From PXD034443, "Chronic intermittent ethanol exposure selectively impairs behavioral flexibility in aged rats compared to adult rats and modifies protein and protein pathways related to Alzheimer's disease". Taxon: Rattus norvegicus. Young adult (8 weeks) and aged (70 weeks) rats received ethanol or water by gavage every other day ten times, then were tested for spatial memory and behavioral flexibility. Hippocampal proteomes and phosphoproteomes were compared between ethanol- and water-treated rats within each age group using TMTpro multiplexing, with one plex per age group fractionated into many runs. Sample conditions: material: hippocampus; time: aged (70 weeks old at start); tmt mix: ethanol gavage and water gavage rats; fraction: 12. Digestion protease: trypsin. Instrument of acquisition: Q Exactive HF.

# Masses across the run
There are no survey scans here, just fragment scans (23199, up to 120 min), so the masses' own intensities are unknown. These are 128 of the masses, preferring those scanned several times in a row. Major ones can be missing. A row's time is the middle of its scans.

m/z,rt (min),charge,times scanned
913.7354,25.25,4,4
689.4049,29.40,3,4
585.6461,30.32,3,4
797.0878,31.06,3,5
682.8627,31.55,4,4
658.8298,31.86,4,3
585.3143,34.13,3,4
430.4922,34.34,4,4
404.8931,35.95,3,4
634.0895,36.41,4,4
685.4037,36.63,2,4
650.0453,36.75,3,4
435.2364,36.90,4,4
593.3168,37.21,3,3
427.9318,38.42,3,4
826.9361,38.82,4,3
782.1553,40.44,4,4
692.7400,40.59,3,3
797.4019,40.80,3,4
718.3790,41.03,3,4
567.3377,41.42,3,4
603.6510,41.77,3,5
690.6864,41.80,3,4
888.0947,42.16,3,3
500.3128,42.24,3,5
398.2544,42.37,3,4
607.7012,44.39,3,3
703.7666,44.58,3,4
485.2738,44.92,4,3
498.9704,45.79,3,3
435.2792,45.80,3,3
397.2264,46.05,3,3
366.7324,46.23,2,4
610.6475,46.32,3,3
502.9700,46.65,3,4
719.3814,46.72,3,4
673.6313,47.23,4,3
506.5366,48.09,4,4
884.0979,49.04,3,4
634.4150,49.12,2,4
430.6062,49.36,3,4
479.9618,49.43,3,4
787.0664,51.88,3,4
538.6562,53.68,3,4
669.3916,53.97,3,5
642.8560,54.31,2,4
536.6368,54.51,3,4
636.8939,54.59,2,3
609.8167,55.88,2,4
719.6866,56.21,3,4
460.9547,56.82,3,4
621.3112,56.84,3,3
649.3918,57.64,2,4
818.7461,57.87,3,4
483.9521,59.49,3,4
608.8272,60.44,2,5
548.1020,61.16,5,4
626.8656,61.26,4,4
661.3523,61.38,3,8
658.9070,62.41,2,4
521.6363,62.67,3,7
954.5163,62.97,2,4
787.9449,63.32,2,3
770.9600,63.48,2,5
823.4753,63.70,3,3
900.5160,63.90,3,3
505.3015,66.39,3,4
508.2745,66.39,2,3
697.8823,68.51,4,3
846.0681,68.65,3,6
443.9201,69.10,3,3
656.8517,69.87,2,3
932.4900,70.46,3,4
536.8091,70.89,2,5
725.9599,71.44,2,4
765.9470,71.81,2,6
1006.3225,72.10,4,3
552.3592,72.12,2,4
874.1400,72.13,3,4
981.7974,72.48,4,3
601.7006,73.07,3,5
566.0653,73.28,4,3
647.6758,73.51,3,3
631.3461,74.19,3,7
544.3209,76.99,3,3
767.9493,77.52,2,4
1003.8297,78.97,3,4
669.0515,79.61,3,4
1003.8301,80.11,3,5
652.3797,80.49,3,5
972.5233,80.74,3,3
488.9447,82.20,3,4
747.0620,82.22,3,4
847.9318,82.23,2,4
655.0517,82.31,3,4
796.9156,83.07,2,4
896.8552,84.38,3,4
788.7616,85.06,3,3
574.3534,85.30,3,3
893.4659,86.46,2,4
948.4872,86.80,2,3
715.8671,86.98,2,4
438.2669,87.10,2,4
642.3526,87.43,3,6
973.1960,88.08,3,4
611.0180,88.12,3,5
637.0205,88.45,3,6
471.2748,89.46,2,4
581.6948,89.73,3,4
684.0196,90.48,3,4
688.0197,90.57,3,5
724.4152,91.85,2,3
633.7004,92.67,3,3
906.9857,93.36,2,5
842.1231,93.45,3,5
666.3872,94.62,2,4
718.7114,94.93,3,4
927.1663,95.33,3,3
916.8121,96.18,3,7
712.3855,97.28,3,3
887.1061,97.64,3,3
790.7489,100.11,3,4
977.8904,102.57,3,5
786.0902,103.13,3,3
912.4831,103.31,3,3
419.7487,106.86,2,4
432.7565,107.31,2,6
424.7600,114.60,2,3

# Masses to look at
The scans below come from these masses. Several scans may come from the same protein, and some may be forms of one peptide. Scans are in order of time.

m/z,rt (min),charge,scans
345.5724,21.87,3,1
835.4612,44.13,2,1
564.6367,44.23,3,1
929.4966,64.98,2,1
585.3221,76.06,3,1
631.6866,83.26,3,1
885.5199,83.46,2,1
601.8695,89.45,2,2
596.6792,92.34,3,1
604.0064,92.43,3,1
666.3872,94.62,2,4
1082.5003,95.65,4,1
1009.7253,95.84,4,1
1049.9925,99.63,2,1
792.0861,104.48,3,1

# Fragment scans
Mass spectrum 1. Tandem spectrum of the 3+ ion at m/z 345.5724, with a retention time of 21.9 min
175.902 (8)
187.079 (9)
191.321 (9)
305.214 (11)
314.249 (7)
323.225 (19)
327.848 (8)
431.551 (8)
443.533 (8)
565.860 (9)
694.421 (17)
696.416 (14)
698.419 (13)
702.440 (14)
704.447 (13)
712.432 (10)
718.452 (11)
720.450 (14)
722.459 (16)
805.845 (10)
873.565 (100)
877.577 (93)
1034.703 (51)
Interpreted peaks: no assignments
Best match: no reliable match

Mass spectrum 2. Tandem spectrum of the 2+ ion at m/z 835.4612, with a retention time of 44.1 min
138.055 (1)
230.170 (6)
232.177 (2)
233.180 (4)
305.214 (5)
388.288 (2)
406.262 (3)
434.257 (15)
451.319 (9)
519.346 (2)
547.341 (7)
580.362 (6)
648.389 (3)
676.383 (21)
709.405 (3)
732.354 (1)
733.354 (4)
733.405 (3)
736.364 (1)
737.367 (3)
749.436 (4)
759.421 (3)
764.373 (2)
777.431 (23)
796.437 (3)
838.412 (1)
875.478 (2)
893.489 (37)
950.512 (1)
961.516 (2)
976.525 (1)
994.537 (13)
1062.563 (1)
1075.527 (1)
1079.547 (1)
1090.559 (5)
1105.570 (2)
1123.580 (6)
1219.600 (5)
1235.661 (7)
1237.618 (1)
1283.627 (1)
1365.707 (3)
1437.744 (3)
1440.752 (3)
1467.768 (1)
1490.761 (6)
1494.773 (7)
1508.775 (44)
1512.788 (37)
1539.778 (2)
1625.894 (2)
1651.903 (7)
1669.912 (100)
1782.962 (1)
Interpreted peaks:
305.214: cleaved tag
406.262: a_1
434.257: b_1
451.319: y_1
519.346: a_2
547.341: b_2
580.362: y_2
648.389: a_3
676.383: b_3
709.405: y_3
749.436: a_4
759.421: b_4-H2O
777.431: b_4
796.437: y_4
875.478: y_5-H2O
893.489: y_5
961.516: b_6
976.525: y_6-H2O
994.537: y_6
1062.563: a_7
1090.559: b_7
1105.570: y_7-H2O
1123.580: y_7
1219.600: b_8
1669.912: parent
Best match: [+304.2071]-ELETPSEEK[+304.2071]
Match confidence: very strong
Protein: a variant or close relative of Brevican core protein (Bcan, P55068)

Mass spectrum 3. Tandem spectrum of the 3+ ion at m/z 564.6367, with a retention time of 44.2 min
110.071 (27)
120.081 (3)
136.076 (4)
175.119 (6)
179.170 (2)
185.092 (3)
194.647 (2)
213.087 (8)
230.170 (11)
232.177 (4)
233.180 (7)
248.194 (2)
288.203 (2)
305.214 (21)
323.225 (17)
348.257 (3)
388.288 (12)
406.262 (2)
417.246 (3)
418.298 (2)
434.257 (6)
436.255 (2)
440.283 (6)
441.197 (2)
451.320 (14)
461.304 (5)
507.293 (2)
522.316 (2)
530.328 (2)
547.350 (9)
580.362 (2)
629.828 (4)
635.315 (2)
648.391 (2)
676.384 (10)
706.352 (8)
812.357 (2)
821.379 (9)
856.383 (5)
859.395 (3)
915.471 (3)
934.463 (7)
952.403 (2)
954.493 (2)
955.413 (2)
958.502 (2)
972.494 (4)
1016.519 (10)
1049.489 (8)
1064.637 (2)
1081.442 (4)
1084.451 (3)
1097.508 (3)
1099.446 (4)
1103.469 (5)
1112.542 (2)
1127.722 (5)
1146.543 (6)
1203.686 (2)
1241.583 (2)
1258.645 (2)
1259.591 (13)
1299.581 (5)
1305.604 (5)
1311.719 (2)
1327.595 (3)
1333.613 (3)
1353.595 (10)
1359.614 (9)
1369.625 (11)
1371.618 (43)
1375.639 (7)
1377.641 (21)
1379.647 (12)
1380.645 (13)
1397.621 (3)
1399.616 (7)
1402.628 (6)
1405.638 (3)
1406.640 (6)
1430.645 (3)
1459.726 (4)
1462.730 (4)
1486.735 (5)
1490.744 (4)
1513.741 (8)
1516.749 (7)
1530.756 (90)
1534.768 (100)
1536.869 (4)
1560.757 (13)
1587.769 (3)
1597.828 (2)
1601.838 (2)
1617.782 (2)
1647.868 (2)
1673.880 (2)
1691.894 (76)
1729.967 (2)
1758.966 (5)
Interpreted peaks:
305.214: cleaved tag
406.262: a_1
434.257: b_1
451.320: y_1
580.362: y_2
629.828: y_8²⁺
648.391: a_3
676.384: b_3
915.471: y_5
1016.519: y_6
1112.542: b_7
1241.583: b_8
1258.645: y_8
1691.894: parent
Best match: [+304.2071]-ELETPSEEK[+304.2071] and a sodium ion in place of a proton (+21.982 Da), position not fixed by the fragments
Match confidence: weak
Protein: a variant or close relative of Brevican core protein (Bcan, P55068), if the peptide is right

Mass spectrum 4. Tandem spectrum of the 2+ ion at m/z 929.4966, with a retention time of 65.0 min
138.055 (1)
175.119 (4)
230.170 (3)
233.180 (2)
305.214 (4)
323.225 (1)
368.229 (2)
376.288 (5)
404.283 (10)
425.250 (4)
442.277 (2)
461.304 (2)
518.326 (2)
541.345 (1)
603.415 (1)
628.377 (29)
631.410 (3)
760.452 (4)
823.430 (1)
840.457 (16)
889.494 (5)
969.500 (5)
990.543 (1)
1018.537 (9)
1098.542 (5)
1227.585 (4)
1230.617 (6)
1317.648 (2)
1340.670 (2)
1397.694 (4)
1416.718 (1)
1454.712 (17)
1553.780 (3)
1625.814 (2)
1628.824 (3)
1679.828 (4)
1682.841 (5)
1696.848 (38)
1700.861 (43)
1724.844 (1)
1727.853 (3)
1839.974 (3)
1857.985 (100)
Interpreted peaks:
175.119: y_1
305.214: cleaved tag
368.229: y_3-NH3
376.288: a_1
404.283: b_1
425.250: y_4-NH3
442.277: y_4
461.304: b_2
518.326: b_3
541.345: y_5
603.415: a_4
628.377: y_6
631.410: b_4
760.452: b_5
823.430: y_8-NH3
840.457: y_8
889.494: b_6
969.500: y_9
990.543: a_7
1018.537: b_7
1098.542: y_10
1227.585: y_11
1230.617: b_9
1317.648: b_10
1340.670: y_12
1397.694: y_13
1416.718: b_11
1454.712: y_14
1857.985: parent
Best match: [+304.2071]-VGGLEEEPDSVGPLR
Match confidence: very strong
Protein: Amyloid beta precursor like protein 2 (Aplp2, P15943)

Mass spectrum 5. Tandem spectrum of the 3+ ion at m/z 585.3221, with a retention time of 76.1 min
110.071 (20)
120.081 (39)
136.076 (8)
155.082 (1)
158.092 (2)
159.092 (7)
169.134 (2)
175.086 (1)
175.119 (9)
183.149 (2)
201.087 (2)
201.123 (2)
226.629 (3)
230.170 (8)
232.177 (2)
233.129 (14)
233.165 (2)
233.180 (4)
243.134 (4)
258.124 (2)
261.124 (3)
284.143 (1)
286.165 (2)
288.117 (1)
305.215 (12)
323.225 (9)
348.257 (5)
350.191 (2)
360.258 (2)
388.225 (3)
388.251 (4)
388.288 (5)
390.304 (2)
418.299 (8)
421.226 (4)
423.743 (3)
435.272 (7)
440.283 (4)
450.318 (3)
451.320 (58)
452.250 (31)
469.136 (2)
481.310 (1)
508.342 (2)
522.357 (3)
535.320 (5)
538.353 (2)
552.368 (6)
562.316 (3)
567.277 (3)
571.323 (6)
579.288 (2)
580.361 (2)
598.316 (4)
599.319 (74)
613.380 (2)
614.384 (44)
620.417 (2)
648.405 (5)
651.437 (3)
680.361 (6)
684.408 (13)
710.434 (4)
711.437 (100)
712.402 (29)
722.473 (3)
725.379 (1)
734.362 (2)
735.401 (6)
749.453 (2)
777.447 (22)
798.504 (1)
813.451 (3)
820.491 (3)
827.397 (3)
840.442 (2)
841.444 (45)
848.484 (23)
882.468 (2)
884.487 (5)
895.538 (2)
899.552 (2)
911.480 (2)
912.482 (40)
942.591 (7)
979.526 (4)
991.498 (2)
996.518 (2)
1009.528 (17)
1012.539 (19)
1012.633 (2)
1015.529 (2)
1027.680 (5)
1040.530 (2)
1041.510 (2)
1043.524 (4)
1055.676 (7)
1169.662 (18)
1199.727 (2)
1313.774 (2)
Interpreted peaks:
120.081: F immonium
136.076: Y immonium
201.087: int. EA
233.129: int. PY-CO
243.134: int. LE
261.124: int. PY
305.215: cleaved tag
451.320: y_1
452.250: b_1
535.320: b_2-CH4SO
571.323: a_2
599.319: b_2
614.384: y_2
648.405: b_3-CH4SO
684.408: a_3
711.437: y_3
712.402: b_3
777.447: b_4-CH4SO
813.451: a_4
841.444: b_4
848.484: b_5-CH4SO
884.487: a_5
912.482: b_5
979.526: b_6-CH4SO
1015.529: a_6
1043.524: b_6
Best match: [+304.2071]-M[+15.9949]FLEAMPYK[+304.2071]
Match confidence: very strong
Protein: RAB guanine nucleotide exchange factor 1 (Rabgef1, A0A8I6ABA8)

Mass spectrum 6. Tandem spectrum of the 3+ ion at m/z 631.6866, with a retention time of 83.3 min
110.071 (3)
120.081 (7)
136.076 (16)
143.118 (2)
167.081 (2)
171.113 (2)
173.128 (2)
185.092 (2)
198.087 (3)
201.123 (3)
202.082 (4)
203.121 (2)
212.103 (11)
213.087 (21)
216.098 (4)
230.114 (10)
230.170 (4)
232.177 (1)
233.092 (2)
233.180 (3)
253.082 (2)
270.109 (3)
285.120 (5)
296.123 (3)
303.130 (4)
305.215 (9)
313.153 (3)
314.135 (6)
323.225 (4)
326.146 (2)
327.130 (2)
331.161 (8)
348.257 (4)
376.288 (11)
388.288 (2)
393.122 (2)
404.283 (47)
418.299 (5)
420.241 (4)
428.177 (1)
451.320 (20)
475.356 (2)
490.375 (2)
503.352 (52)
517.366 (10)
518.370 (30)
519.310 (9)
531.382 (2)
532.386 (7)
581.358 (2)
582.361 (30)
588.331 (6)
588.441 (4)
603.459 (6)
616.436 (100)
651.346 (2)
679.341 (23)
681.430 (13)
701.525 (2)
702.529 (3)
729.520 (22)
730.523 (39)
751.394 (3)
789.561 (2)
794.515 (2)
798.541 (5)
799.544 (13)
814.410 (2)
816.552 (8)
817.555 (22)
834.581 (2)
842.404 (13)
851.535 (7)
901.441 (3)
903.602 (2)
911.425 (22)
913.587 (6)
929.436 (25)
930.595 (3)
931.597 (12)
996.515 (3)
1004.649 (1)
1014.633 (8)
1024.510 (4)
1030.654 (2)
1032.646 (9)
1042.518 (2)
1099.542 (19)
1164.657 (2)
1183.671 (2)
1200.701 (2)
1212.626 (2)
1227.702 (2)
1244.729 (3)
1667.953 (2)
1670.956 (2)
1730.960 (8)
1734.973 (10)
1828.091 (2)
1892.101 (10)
Interpreted peaks:
136.076: Y immonium
305.215: cleaved tag
420.241: b_1
451.320: y_1
519.310: b_2
582.361: y_2
651.346: a_3
679.341: b_3
681.430: y_3
794.515: y_4
814.410: a_4
842.404: b_4
851.535: y_5
901.441: a_5
911.425: b_5-H2O
929.436: b_5
1024.510: b_6-H2O
1042.518: b_6
1099.542: b_7
1212.626: b_8
Best match: [+304.2071]-DVC[+57.0215]YSIGLVMK[+304.2071]
Match confidence: very strong
Protein: F-box only protein 21 (Predicted) (Fbxo21, A6J1M6)

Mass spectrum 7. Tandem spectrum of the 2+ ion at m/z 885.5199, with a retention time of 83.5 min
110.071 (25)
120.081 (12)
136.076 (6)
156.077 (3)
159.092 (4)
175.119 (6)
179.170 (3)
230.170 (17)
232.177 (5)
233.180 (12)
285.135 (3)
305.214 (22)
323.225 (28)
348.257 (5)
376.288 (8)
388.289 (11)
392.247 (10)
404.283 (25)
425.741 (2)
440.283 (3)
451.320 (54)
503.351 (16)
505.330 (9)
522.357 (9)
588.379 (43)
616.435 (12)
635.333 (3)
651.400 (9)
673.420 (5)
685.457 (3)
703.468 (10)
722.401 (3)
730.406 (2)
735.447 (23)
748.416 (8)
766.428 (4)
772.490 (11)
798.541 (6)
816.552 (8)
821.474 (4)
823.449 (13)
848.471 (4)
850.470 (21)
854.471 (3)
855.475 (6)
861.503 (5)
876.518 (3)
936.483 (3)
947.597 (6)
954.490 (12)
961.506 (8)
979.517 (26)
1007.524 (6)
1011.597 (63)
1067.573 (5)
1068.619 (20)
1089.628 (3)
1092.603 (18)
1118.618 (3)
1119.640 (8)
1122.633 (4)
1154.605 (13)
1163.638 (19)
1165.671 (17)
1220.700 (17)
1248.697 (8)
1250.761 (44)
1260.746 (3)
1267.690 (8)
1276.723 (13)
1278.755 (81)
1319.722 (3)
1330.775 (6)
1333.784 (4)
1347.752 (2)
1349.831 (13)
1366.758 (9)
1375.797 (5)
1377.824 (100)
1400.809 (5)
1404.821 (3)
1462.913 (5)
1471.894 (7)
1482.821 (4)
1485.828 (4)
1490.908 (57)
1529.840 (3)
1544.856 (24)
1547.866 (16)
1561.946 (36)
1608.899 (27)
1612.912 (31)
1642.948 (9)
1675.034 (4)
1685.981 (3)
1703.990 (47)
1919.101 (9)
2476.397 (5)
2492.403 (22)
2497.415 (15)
Interpreted peaks:
305.214: cleaved tag
376.288: a_1
404.283: b_1
451.320: y_1
503.351: b_2
505.330: y_2-NH3
522.357: y_2
616.435: b_3
651.400: y_3
685.457: b_4-H2O
703.468: b_4
748.416: y_4-H2O
766.428: y_4
798.541: b_5-H2O
816.552: b_5
823.449: y_5
876.518: parent-H2O²⁺
936.483: y_6-H2O
947.597: b_6
954.490: y_6
1067.573: y_7
1119.640: b_8
1154.605: y_8
1267.690: y_9
1319.722: b_10
1366.758: y_10
Best match: [+304.2071]-VVLSLMGDEAK[+304.2071]
Match confidence: very strong
Protein: A-kinase anchor protein 1, mitochondrial (Akap1, O88884)

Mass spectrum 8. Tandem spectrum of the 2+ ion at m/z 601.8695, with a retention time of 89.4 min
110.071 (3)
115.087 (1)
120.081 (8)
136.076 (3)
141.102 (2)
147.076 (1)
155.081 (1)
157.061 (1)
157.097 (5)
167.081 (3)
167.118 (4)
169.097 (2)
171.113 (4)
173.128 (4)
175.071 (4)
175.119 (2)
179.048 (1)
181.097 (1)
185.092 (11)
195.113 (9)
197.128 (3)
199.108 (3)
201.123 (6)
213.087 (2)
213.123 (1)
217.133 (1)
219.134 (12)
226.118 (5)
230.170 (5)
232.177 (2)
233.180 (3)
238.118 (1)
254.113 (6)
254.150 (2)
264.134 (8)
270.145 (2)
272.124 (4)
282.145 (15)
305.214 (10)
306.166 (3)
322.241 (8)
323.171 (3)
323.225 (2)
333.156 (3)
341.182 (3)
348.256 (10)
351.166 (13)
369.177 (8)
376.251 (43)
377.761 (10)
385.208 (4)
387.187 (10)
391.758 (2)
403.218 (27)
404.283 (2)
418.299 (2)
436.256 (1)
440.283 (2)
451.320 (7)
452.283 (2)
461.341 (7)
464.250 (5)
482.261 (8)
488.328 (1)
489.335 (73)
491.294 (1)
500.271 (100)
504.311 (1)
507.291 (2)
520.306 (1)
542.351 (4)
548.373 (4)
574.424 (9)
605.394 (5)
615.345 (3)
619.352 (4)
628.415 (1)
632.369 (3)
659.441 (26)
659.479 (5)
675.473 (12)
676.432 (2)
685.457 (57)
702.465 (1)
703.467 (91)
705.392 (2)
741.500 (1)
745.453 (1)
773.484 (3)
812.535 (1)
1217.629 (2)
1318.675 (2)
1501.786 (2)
Interpreted peaks:
147.076: int. SS-CO
157.061: int. SS-H2O
157.097: int. PS-CO
167.081: int. PS-H2O
167.118: int. PP-CO
171.113: int. TP-CO
175.071: int. SS
181.097: int. TP-H2O
185.092: int. PS
195.113: int. PP
199.108: int. TP
201.123: y_2-H2O
219.134: y_2
254.113: int. PSS-H2O
264.134: int. PPS-H2O
272.124: int. PSS
282.145: int. PPS
305.214: cleaved tag
306.166: y_3
348.256: a_1
369.177: int. PPSS
376.251: b_1
385.208: y_4-H2O
403.218: y_4
461.341: a_2
482.261: y_5-H2O
489.335: b_2
500.271: y_5
574.424: a_3
675.473: a_4
685.457: b_4-H2O
703.467: b_4
Best match: [+304.2071]-ALLTPPSSL
Match confidence: very strong
Protein: Brevican core protein (Bcan, P55068)

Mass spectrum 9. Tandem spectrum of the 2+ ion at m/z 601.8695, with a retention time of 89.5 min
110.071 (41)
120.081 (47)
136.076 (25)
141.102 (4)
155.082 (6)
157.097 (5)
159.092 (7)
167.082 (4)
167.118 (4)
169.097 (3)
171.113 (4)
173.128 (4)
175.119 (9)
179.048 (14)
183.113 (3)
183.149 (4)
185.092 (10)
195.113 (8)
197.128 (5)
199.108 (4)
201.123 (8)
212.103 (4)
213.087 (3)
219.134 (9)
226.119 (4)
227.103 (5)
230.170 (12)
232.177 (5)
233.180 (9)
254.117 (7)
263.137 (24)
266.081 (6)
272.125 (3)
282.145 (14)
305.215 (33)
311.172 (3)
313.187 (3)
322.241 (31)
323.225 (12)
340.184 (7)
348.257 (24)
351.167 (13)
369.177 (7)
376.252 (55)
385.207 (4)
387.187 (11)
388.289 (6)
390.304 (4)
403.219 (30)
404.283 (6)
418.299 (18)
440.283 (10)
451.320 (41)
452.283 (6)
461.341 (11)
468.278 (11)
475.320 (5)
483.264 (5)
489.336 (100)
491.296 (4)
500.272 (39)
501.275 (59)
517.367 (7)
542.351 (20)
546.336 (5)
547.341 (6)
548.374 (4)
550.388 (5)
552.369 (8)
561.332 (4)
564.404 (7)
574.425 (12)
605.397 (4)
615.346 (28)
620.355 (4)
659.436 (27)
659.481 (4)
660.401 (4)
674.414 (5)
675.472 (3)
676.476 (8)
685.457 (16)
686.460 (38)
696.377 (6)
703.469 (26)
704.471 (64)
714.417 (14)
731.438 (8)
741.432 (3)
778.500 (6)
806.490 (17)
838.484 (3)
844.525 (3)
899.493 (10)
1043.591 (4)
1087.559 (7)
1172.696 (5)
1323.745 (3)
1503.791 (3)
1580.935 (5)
Same precursor as scan 8 and at about the same time. Shared peaks include that scan's b_1, b_2, b_4, y_2, y_4 and y_5.
Interpreted peaks:
201.123: y_2-H2O
219.134: y_2
272.125: int. PSS
282.145: int. PPS
305.215: cleaved tag
348.257: a_1
369.177: int. PPSS
376.252: b_1
385.207: y_4-H2O
403.219: y_4
461.341: a_2
489.336: b_2
500.272: y_5
574.425: a_3
675.472: a_4
685.457: b_4-H2O
703.469: b_4
Best match: [+304.2071]-ALLTPPSSL
Match confidence: very strong
Protein: Brevican core protein (Bcan, P55068)

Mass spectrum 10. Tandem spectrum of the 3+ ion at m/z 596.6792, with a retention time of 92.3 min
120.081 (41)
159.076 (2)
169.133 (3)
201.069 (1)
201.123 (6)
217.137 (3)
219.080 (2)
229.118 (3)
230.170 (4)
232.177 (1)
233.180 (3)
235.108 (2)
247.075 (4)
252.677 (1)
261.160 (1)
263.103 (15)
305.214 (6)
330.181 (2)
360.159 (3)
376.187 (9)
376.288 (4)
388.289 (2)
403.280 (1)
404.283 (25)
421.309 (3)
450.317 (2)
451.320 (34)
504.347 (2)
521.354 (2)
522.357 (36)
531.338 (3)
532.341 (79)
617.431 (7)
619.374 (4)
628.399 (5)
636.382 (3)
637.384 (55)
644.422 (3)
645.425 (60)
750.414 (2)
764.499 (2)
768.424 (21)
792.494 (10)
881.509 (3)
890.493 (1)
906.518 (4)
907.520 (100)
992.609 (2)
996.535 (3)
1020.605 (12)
Interpreted peaks:
120.081: F immonium
201.123: int. DL-CO
219.080: int. MD-CO
229.118: int. DL
235.108: int. FD-CO
247.075: int. MD
261.160: int. IF
263.103: int. FD
305.214: cleaved tag
360.159: int. DLM
376.187: int. IFD
376.288: a_1
404.283: b_1
451.320: y_1
504.347: a_2
522.357: y_2
532.341: b_2
617.431: a_3
619.374: y_3-H2O
628.399: b_3-NH3
637.384: y_3
645.425: b_3
750.414: y_4-H2O
764.499: a_4
768.424: y_4
792.494: b_4
881.509: y_5
890.493: b_5-NH3
907.520: b_5
992.609: a_6
996.535: y_6
1020.605: b_6
Best match: [+304.2071]-VQIFDLMDAK[+304.2071]
Match confidence: very strong
Protein: Serine/threonine-protein kinase Nek7 (Nek7, D3ZBE5)

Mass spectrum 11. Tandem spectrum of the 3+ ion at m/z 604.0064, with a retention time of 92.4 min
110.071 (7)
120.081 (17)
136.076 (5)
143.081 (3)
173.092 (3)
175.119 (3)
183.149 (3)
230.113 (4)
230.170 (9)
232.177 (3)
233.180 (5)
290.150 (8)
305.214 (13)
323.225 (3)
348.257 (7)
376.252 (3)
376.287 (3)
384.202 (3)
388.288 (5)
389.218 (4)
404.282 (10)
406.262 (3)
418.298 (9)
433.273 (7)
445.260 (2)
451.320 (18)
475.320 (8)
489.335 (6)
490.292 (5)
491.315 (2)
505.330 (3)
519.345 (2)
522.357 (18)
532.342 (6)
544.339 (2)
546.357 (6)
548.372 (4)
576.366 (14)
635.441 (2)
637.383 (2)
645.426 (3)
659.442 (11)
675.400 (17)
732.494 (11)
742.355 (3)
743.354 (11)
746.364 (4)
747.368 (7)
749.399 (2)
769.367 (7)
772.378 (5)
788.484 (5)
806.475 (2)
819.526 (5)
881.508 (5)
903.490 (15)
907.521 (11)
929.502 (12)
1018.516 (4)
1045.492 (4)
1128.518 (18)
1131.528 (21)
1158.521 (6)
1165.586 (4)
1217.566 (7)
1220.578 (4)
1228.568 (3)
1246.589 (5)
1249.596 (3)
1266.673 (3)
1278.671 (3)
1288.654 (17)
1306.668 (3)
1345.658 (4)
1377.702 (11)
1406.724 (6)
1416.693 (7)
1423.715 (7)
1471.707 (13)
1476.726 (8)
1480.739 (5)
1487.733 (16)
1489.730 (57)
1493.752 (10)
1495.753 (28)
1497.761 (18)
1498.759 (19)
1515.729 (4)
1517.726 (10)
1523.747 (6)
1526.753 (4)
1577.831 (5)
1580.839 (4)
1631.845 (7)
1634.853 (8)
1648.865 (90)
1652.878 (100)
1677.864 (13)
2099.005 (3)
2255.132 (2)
Interpreted peaks:
120.081: F immonium
305.214: cleaved tag
376.287: a_1
404.282: b_1
451.320: y_1
505.330: y_2-NH3
522.357: y_2
532.342: b_2
637.383: y_3
645.426: b_3
881.508: y_5
929.502: b_5
1018.516: y_6
1165.586: y_7
1278.671: y_8
1288.654: b_8
1406.724: y_9
Best match: [+304.2071]-VQIFDLMDAK[+304.2071], carrying a sodium ion in place of a proton (+21.982 Da) at an undetermined site
Match confidence: weak
Protein: Serine/threonine-protein kinase Nek7 (Nek7, D3ZBE5), if the peptide is right

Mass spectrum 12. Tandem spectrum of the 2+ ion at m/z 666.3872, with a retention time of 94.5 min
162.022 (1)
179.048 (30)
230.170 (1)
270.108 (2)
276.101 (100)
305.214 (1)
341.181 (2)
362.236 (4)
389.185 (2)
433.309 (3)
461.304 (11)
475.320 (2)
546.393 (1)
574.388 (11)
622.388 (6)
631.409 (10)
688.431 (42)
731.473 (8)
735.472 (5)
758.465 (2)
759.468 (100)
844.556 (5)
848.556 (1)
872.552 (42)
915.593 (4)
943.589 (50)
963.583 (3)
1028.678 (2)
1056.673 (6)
Interpreted peaks:
179.048: y_1
276.101: y_2
305.214: cleaved tag
362.236: b_1
389.185: y_3
433.309: a_2
461.304: b_2
546.393: a_3
574.388: b_3
631.409: b_4
688.431: b_5
731.473: a_6
759.468: b_6
844.556: a_7
872.552: b_7
915.593: a_8
943.589: b_8
1028.678: a_9
1056.673: b_9
Best match: [+304.2071]-GVLGGALAIPC[+57.0215]
Match confidence: very strong
Protein: Brevican core protein (Bcan, P55068)

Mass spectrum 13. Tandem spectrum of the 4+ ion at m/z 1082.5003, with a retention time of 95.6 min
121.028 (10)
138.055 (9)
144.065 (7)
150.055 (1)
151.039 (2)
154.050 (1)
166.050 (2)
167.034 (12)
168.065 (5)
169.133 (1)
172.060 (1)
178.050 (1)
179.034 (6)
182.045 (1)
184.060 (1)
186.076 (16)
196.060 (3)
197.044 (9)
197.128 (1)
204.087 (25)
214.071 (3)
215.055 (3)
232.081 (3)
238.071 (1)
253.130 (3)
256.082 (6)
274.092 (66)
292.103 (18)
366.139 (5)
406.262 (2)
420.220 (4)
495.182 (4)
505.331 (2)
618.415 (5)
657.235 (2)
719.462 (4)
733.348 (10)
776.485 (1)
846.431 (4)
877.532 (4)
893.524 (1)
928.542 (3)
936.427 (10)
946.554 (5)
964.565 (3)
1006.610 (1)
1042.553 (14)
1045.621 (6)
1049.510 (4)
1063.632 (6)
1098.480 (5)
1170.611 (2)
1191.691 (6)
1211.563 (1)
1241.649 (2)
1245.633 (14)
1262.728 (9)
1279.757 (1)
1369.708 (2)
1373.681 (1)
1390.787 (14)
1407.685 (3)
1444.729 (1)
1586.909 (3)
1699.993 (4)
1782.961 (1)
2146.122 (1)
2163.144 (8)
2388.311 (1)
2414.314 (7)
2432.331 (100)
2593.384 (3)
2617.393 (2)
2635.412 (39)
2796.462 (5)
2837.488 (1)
Interpreted peaks:
138.055: HexNAc fragment oxonium
144.065: HexNAc fragment oxonium
168.065: HexNAc-2H2O oxonium
169.133: int. PV-CO
186.076: HexNAc-H2O oxonium
197.128: int. PV
204.087: HexNAc oxonium
274.092: NeuAc-H2O oxonium
292.103: NeuAc oxonium
366.139: HexHexNAc oxonium
406.262: b_1
420.220: y_4
505.331: b_2
618.415: b_3
657.235: HexHexNAcNeuAc oxonium
719.462: b_4
733.348: y_7
776.485: b_5
846.431: y_8
877.532: b_6
946.554: b_7-H2O
964.565: b_7
1042.553: y_10
1045.621: b_8-H2O
1063.632: b_8
1170.611: y_11
1191.691: b_9
1241.649: y_12
1262.728: b_10
1369.708: y_13
1390.787: b_11
1586.909: b_13
1699.993: b_14
2432.331: Y0
2635.412: Y1
Best match: [+304.2071]-TVLTGTSVQAQPVLPTDSASR with O-linked sugar of composition HexNAc2Hex2NeuAc4 (+1894.646 Da) (unlocalised)
Match confidence: strong
Protein: Brevican core protein (Bcan, P55068)

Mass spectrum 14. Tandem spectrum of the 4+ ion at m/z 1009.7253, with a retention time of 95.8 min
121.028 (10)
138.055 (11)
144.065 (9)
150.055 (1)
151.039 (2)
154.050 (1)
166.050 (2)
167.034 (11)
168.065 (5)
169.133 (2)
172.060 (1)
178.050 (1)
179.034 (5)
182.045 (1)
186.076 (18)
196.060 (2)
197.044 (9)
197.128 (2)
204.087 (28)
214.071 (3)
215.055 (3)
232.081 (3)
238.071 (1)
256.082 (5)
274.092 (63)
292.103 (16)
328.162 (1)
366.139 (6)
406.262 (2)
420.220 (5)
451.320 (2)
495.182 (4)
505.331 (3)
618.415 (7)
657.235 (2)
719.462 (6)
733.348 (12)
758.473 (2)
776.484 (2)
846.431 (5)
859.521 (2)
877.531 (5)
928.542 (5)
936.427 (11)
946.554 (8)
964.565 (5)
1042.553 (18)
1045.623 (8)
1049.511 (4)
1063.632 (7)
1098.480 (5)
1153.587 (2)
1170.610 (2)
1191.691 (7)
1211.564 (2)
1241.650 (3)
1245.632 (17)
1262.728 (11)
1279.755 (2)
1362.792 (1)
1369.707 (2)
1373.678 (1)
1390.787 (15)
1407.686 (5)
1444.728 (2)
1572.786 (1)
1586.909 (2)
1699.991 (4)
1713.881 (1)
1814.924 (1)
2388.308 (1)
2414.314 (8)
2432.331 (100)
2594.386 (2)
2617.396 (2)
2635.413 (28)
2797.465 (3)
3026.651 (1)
Interpreted peaks:
138.055: HexNAc fragment oxonium
144.065: HexNAc fragment oxonium
168.065: HexNAc-2H2O oxonium
169.133: int. PV-CO
186.076: HexNAc-H2O oxonium
197.128: int. PV
204.087: HexNAc oxonium
274.092: NeuAc-H2O oxonium
292.103: NeuAc oxonium
328.162: int. QAQ
366.139: HexHexNAc oxonium
406.262: b_1
420.220: y_4
505.331: b_2
618.415: b_3
657.235: HexHexNAcNeuAc oxonium
719.462: b_4
733.348: y_7
758.473: b_5-H2O
776.484: b_5
846.431: y_8
859.521: b_6-H2O
877.531: b_6
946.554: b_7-H2O
964.565: b_7
1042.553: y_10
1045.623: b_8-H2O
1063.632: b_8
1153.587: y_11-NH3
1170.610: y_11
1191.691: b_9
1241.650: y_12
1262.728: b_10
1362.792: a_11
1369.707: y_13
1390.787: b_11
1586.909: b_13
1699.991: b_14
1713.881: y_17
1814.924: y_18
2432.331: Y0
2635.413: Y1
Best match: [+304.2071]-TVLTGTSVQAQPVLPTDSASR + O-linked sugar of composition HexNAc2Hex2NeuAc3 (+1603.551 Da) (site open)
Match confidence: strong
Protein: Brevican core protein (Bcan, P55068)

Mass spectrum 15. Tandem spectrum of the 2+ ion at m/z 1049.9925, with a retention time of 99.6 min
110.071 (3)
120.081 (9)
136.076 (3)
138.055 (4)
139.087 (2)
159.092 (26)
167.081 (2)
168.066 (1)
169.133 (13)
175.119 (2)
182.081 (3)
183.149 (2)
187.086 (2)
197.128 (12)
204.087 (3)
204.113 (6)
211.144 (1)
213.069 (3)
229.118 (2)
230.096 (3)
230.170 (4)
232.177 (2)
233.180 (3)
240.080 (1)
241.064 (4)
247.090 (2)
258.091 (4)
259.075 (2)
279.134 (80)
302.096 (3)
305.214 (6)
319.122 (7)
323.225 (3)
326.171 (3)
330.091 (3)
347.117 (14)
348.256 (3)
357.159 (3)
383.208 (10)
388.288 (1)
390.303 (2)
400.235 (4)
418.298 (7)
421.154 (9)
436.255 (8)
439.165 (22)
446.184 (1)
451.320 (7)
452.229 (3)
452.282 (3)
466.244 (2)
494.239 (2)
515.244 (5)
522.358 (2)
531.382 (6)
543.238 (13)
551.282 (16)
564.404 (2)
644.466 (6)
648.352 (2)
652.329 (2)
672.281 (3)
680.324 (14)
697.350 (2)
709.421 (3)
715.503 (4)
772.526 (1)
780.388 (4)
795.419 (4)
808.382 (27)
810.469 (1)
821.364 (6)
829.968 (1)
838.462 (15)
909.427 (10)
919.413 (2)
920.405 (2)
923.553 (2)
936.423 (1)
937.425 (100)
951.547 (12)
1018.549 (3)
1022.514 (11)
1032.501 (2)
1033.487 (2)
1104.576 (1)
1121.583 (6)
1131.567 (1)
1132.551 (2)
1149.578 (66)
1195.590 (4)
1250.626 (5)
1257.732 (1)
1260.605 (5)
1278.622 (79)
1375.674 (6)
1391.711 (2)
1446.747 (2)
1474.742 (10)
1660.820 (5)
Interpreted peaks:
136.076: Y immonium
159.092: W immonium
169.133: int. PV-CO
182.081: y_1
197.128: int. PV
229.118: int. VE
230.096: int. C[+57.0215]P-CO
258.091: int. C[+57.0215]P
279.134: y_2
305.214: cleaved tag
319.122: int. WC[+57.0215]-CO
326.171: int. VEP
347.117: int. WC[+57.0215]
383.208: int. PVW
421.154: y_3-H2O
436.255: b_1
439.165: y_3
446.184: int. VWC[+57.0215]
543.238: int. PVWC[+57.0215]
551.282: b_2
652.329: a_3
680.324: b_3
780.388: a_4
808.382: b_4
821.364: y_6
909.427: a_5
919.413: b_5-H2O
920.405: b_5-NH3
937.425: b_5
1032.501: b_6-H2O
1033.487: b_6-NH3
1121.583: a_7
1131.567: b_7-H2O
1132.551: b_7-NH3
1149.578: b_7
1250.626: a_8
1260.605: b_8-H2O
1278.622: b_8
1375.674: b_9
1446.747: a_10
1474.742: b_10
1660.820: b_11
Best match: [+304.2071]-MDEQELVEPVWC[+57.0215]PY
Match confidence: very strong
Protein: WD repeat domain 11 (Wdr11, A0A8I6ACB1)

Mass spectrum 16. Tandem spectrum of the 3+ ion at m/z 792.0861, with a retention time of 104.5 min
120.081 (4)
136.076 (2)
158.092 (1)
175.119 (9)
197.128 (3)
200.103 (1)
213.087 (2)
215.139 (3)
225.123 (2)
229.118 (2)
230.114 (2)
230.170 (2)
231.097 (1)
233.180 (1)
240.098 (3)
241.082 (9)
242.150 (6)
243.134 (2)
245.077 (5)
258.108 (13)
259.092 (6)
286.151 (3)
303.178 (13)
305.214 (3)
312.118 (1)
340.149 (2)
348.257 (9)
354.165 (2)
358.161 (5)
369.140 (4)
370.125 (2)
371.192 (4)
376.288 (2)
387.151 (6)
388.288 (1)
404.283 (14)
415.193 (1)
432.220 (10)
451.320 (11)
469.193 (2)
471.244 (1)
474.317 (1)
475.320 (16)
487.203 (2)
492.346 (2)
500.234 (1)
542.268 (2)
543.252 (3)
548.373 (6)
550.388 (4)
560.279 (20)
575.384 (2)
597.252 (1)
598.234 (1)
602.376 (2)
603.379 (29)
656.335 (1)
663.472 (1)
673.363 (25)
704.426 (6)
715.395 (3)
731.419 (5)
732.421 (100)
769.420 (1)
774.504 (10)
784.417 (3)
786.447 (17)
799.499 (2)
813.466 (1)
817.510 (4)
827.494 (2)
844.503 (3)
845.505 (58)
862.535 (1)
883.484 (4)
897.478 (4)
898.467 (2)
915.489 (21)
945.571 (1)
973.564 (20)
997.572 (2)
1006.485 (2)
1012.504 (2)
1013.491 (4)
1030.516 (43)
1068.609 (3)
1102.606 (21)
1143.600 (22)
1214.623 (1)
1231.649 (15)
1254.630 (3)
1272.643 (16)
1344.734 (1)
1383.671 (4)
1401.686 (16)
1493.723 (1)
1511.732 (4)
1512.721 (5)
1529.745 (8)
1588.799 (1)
Interpreted peaks:
158.092: y_1-NH3
175.119: y_1
200.103: int. AQ
215.139: int. EI-CO
225.123: int. EI-H2O
229.118: int. ID
230.114: int. QE-CO
231.097: int. EE-CO
240.098: int. QE-H2O
241.082: int. EE-H2O
242.150: int. IQ
243.134: int. EI
245.077: int. DE
258.108: int. QE
259.092: int. EE
286.151: y_2-NH3
303.178: y_2
305.214: cleaved tag
340.149: int. EID-H2O
358.161: int. EID
369.140: int. QEE-H2O
371.192: int. QEI
376.288: a_1
387.151: int. QEE
404.283: b_1
415.193: y_3-NH3
432.220: y_3
471.244: int. IDEL
475.320: b_2
487.203: int. EEID
500.234: int. EIQE
542.268: y_4-H2O
543.252: y_4-NH3
560.279: y_4
575.384: a_3
603.379: b_3
656.335: y_5-NH3
673.363: y_5
704.426: a_4
715.395: b_4-NH3
732.421: b_4
769.420: y_6-NH3
786.447: y_6
817.510: a_5
827.494: b_5-H2O
845.505: b_5
897.478: y_7-H2O
898.467: y_7-NH3
915.489: y_7
945.571: a_6
973.564: b_6
1012.504: y_8-H2O
1013.491: y_8-NH3
1030.516: y_8
1102.606: b_7
1143.600: y_9
1214.623: b_8-NH3
1231.649: b_8
1254.630: y_10-H2O
1272.643: y_10
1344.734: b_9
1383.671: y_11-H2O
1401.686: y_11
1511.732: y_12-H2O
1512.721: y_12-NH3
1529.745: y_12
1588.799: b_11
Best match: [+304.2071]-VAQEIQEEIDELLQEQR
Match confidence: very strong
Protein: Amyloid beta precursor like protein 2 (Aplp2, P15943)

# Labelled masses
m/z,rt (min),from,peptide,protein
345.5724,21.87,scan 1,unassigned,-
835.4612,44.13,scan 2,[+304.2071]-ELETPSEEK[+304.2071],a variant or close relative of Bcan
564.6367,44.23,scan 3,[+304.2071]-ELETPSEEK[+304.2071] with a sodium ion in place of a proton (+21.982 Da) (unlocalised) (only a guess),"a variant or close relative of Bcan, if the peptide is right"
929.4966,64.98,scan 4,[+304.2071]-VGGLEEEPDSVGPLR,Aplp2
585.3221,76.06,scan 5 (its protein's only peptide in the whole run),[+304.2071]-M[+15.9949]FLEAMPYK[+304.2071],Rabgef1 (rests on one peptide)
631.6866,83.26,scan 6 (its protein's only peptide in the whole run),[+304.2071]-DVC[+57.0215]YSIGLVMK[+304.2071],Fbxo21 (rests on one peptide)
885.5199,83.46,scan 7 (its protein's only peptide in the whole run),[+304.2071]-VVLSLMGDEAK[+304.2071],Akap1 (rests on one peptide)
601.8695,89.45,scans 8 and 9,[+304.2071]-ALLTPPSSL,Bcan
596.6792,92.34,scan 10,[+304.2071]-VQIFDLMDAK[+304.2071],Nek7
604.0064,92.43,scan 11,[+304.2071]-VQIFDLMDAK[+304.2071] with a sodium ion in place of a proton (+21.982 Da) (unlocalised) (only a guess),"Nek7, if the peptide is right"
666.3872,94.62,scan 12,[+304.2071]-GVLGGALAIPC[+57.0215],Bcan
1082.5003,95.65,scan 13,"[+304.2071]-TVLTGTSVQAQPVLPTDSASR, carrying O-linked sugar of composition HexNAc2Hex2NeuAc4 (+1894.646 Da) at an undetermined site",Bcan
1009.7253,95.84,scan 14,[+304.2071]-TVLTGTSVQAQPVLPTDSASR + O-linked sugar of composition HexNAc2Hex2NeuAc3 (+1603.551 Da) (site open),Bcan
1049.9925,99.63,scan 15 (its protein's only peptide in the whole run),[+304.2071]-MDEQELVEPVWC[+57.0215]PY,Wdr11 (rests on one peptide)
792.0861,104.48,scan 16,[+304.2071]-VAQEIQEEIDELLQEQR,Aplp2

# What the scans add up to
- Scans 2, 8, 9, 12, 13 and 14: 4 peptides of Brevican core protein (Bcan, P55068) or of its close relatives. Scan 3 may belong here too.
- Scans 4 and 16: 2 peptides of Amyloid beta precursor like protein 2 (Aplp2, P15943). These scans cover residues 555-571 and 673-687 of its 765 residues.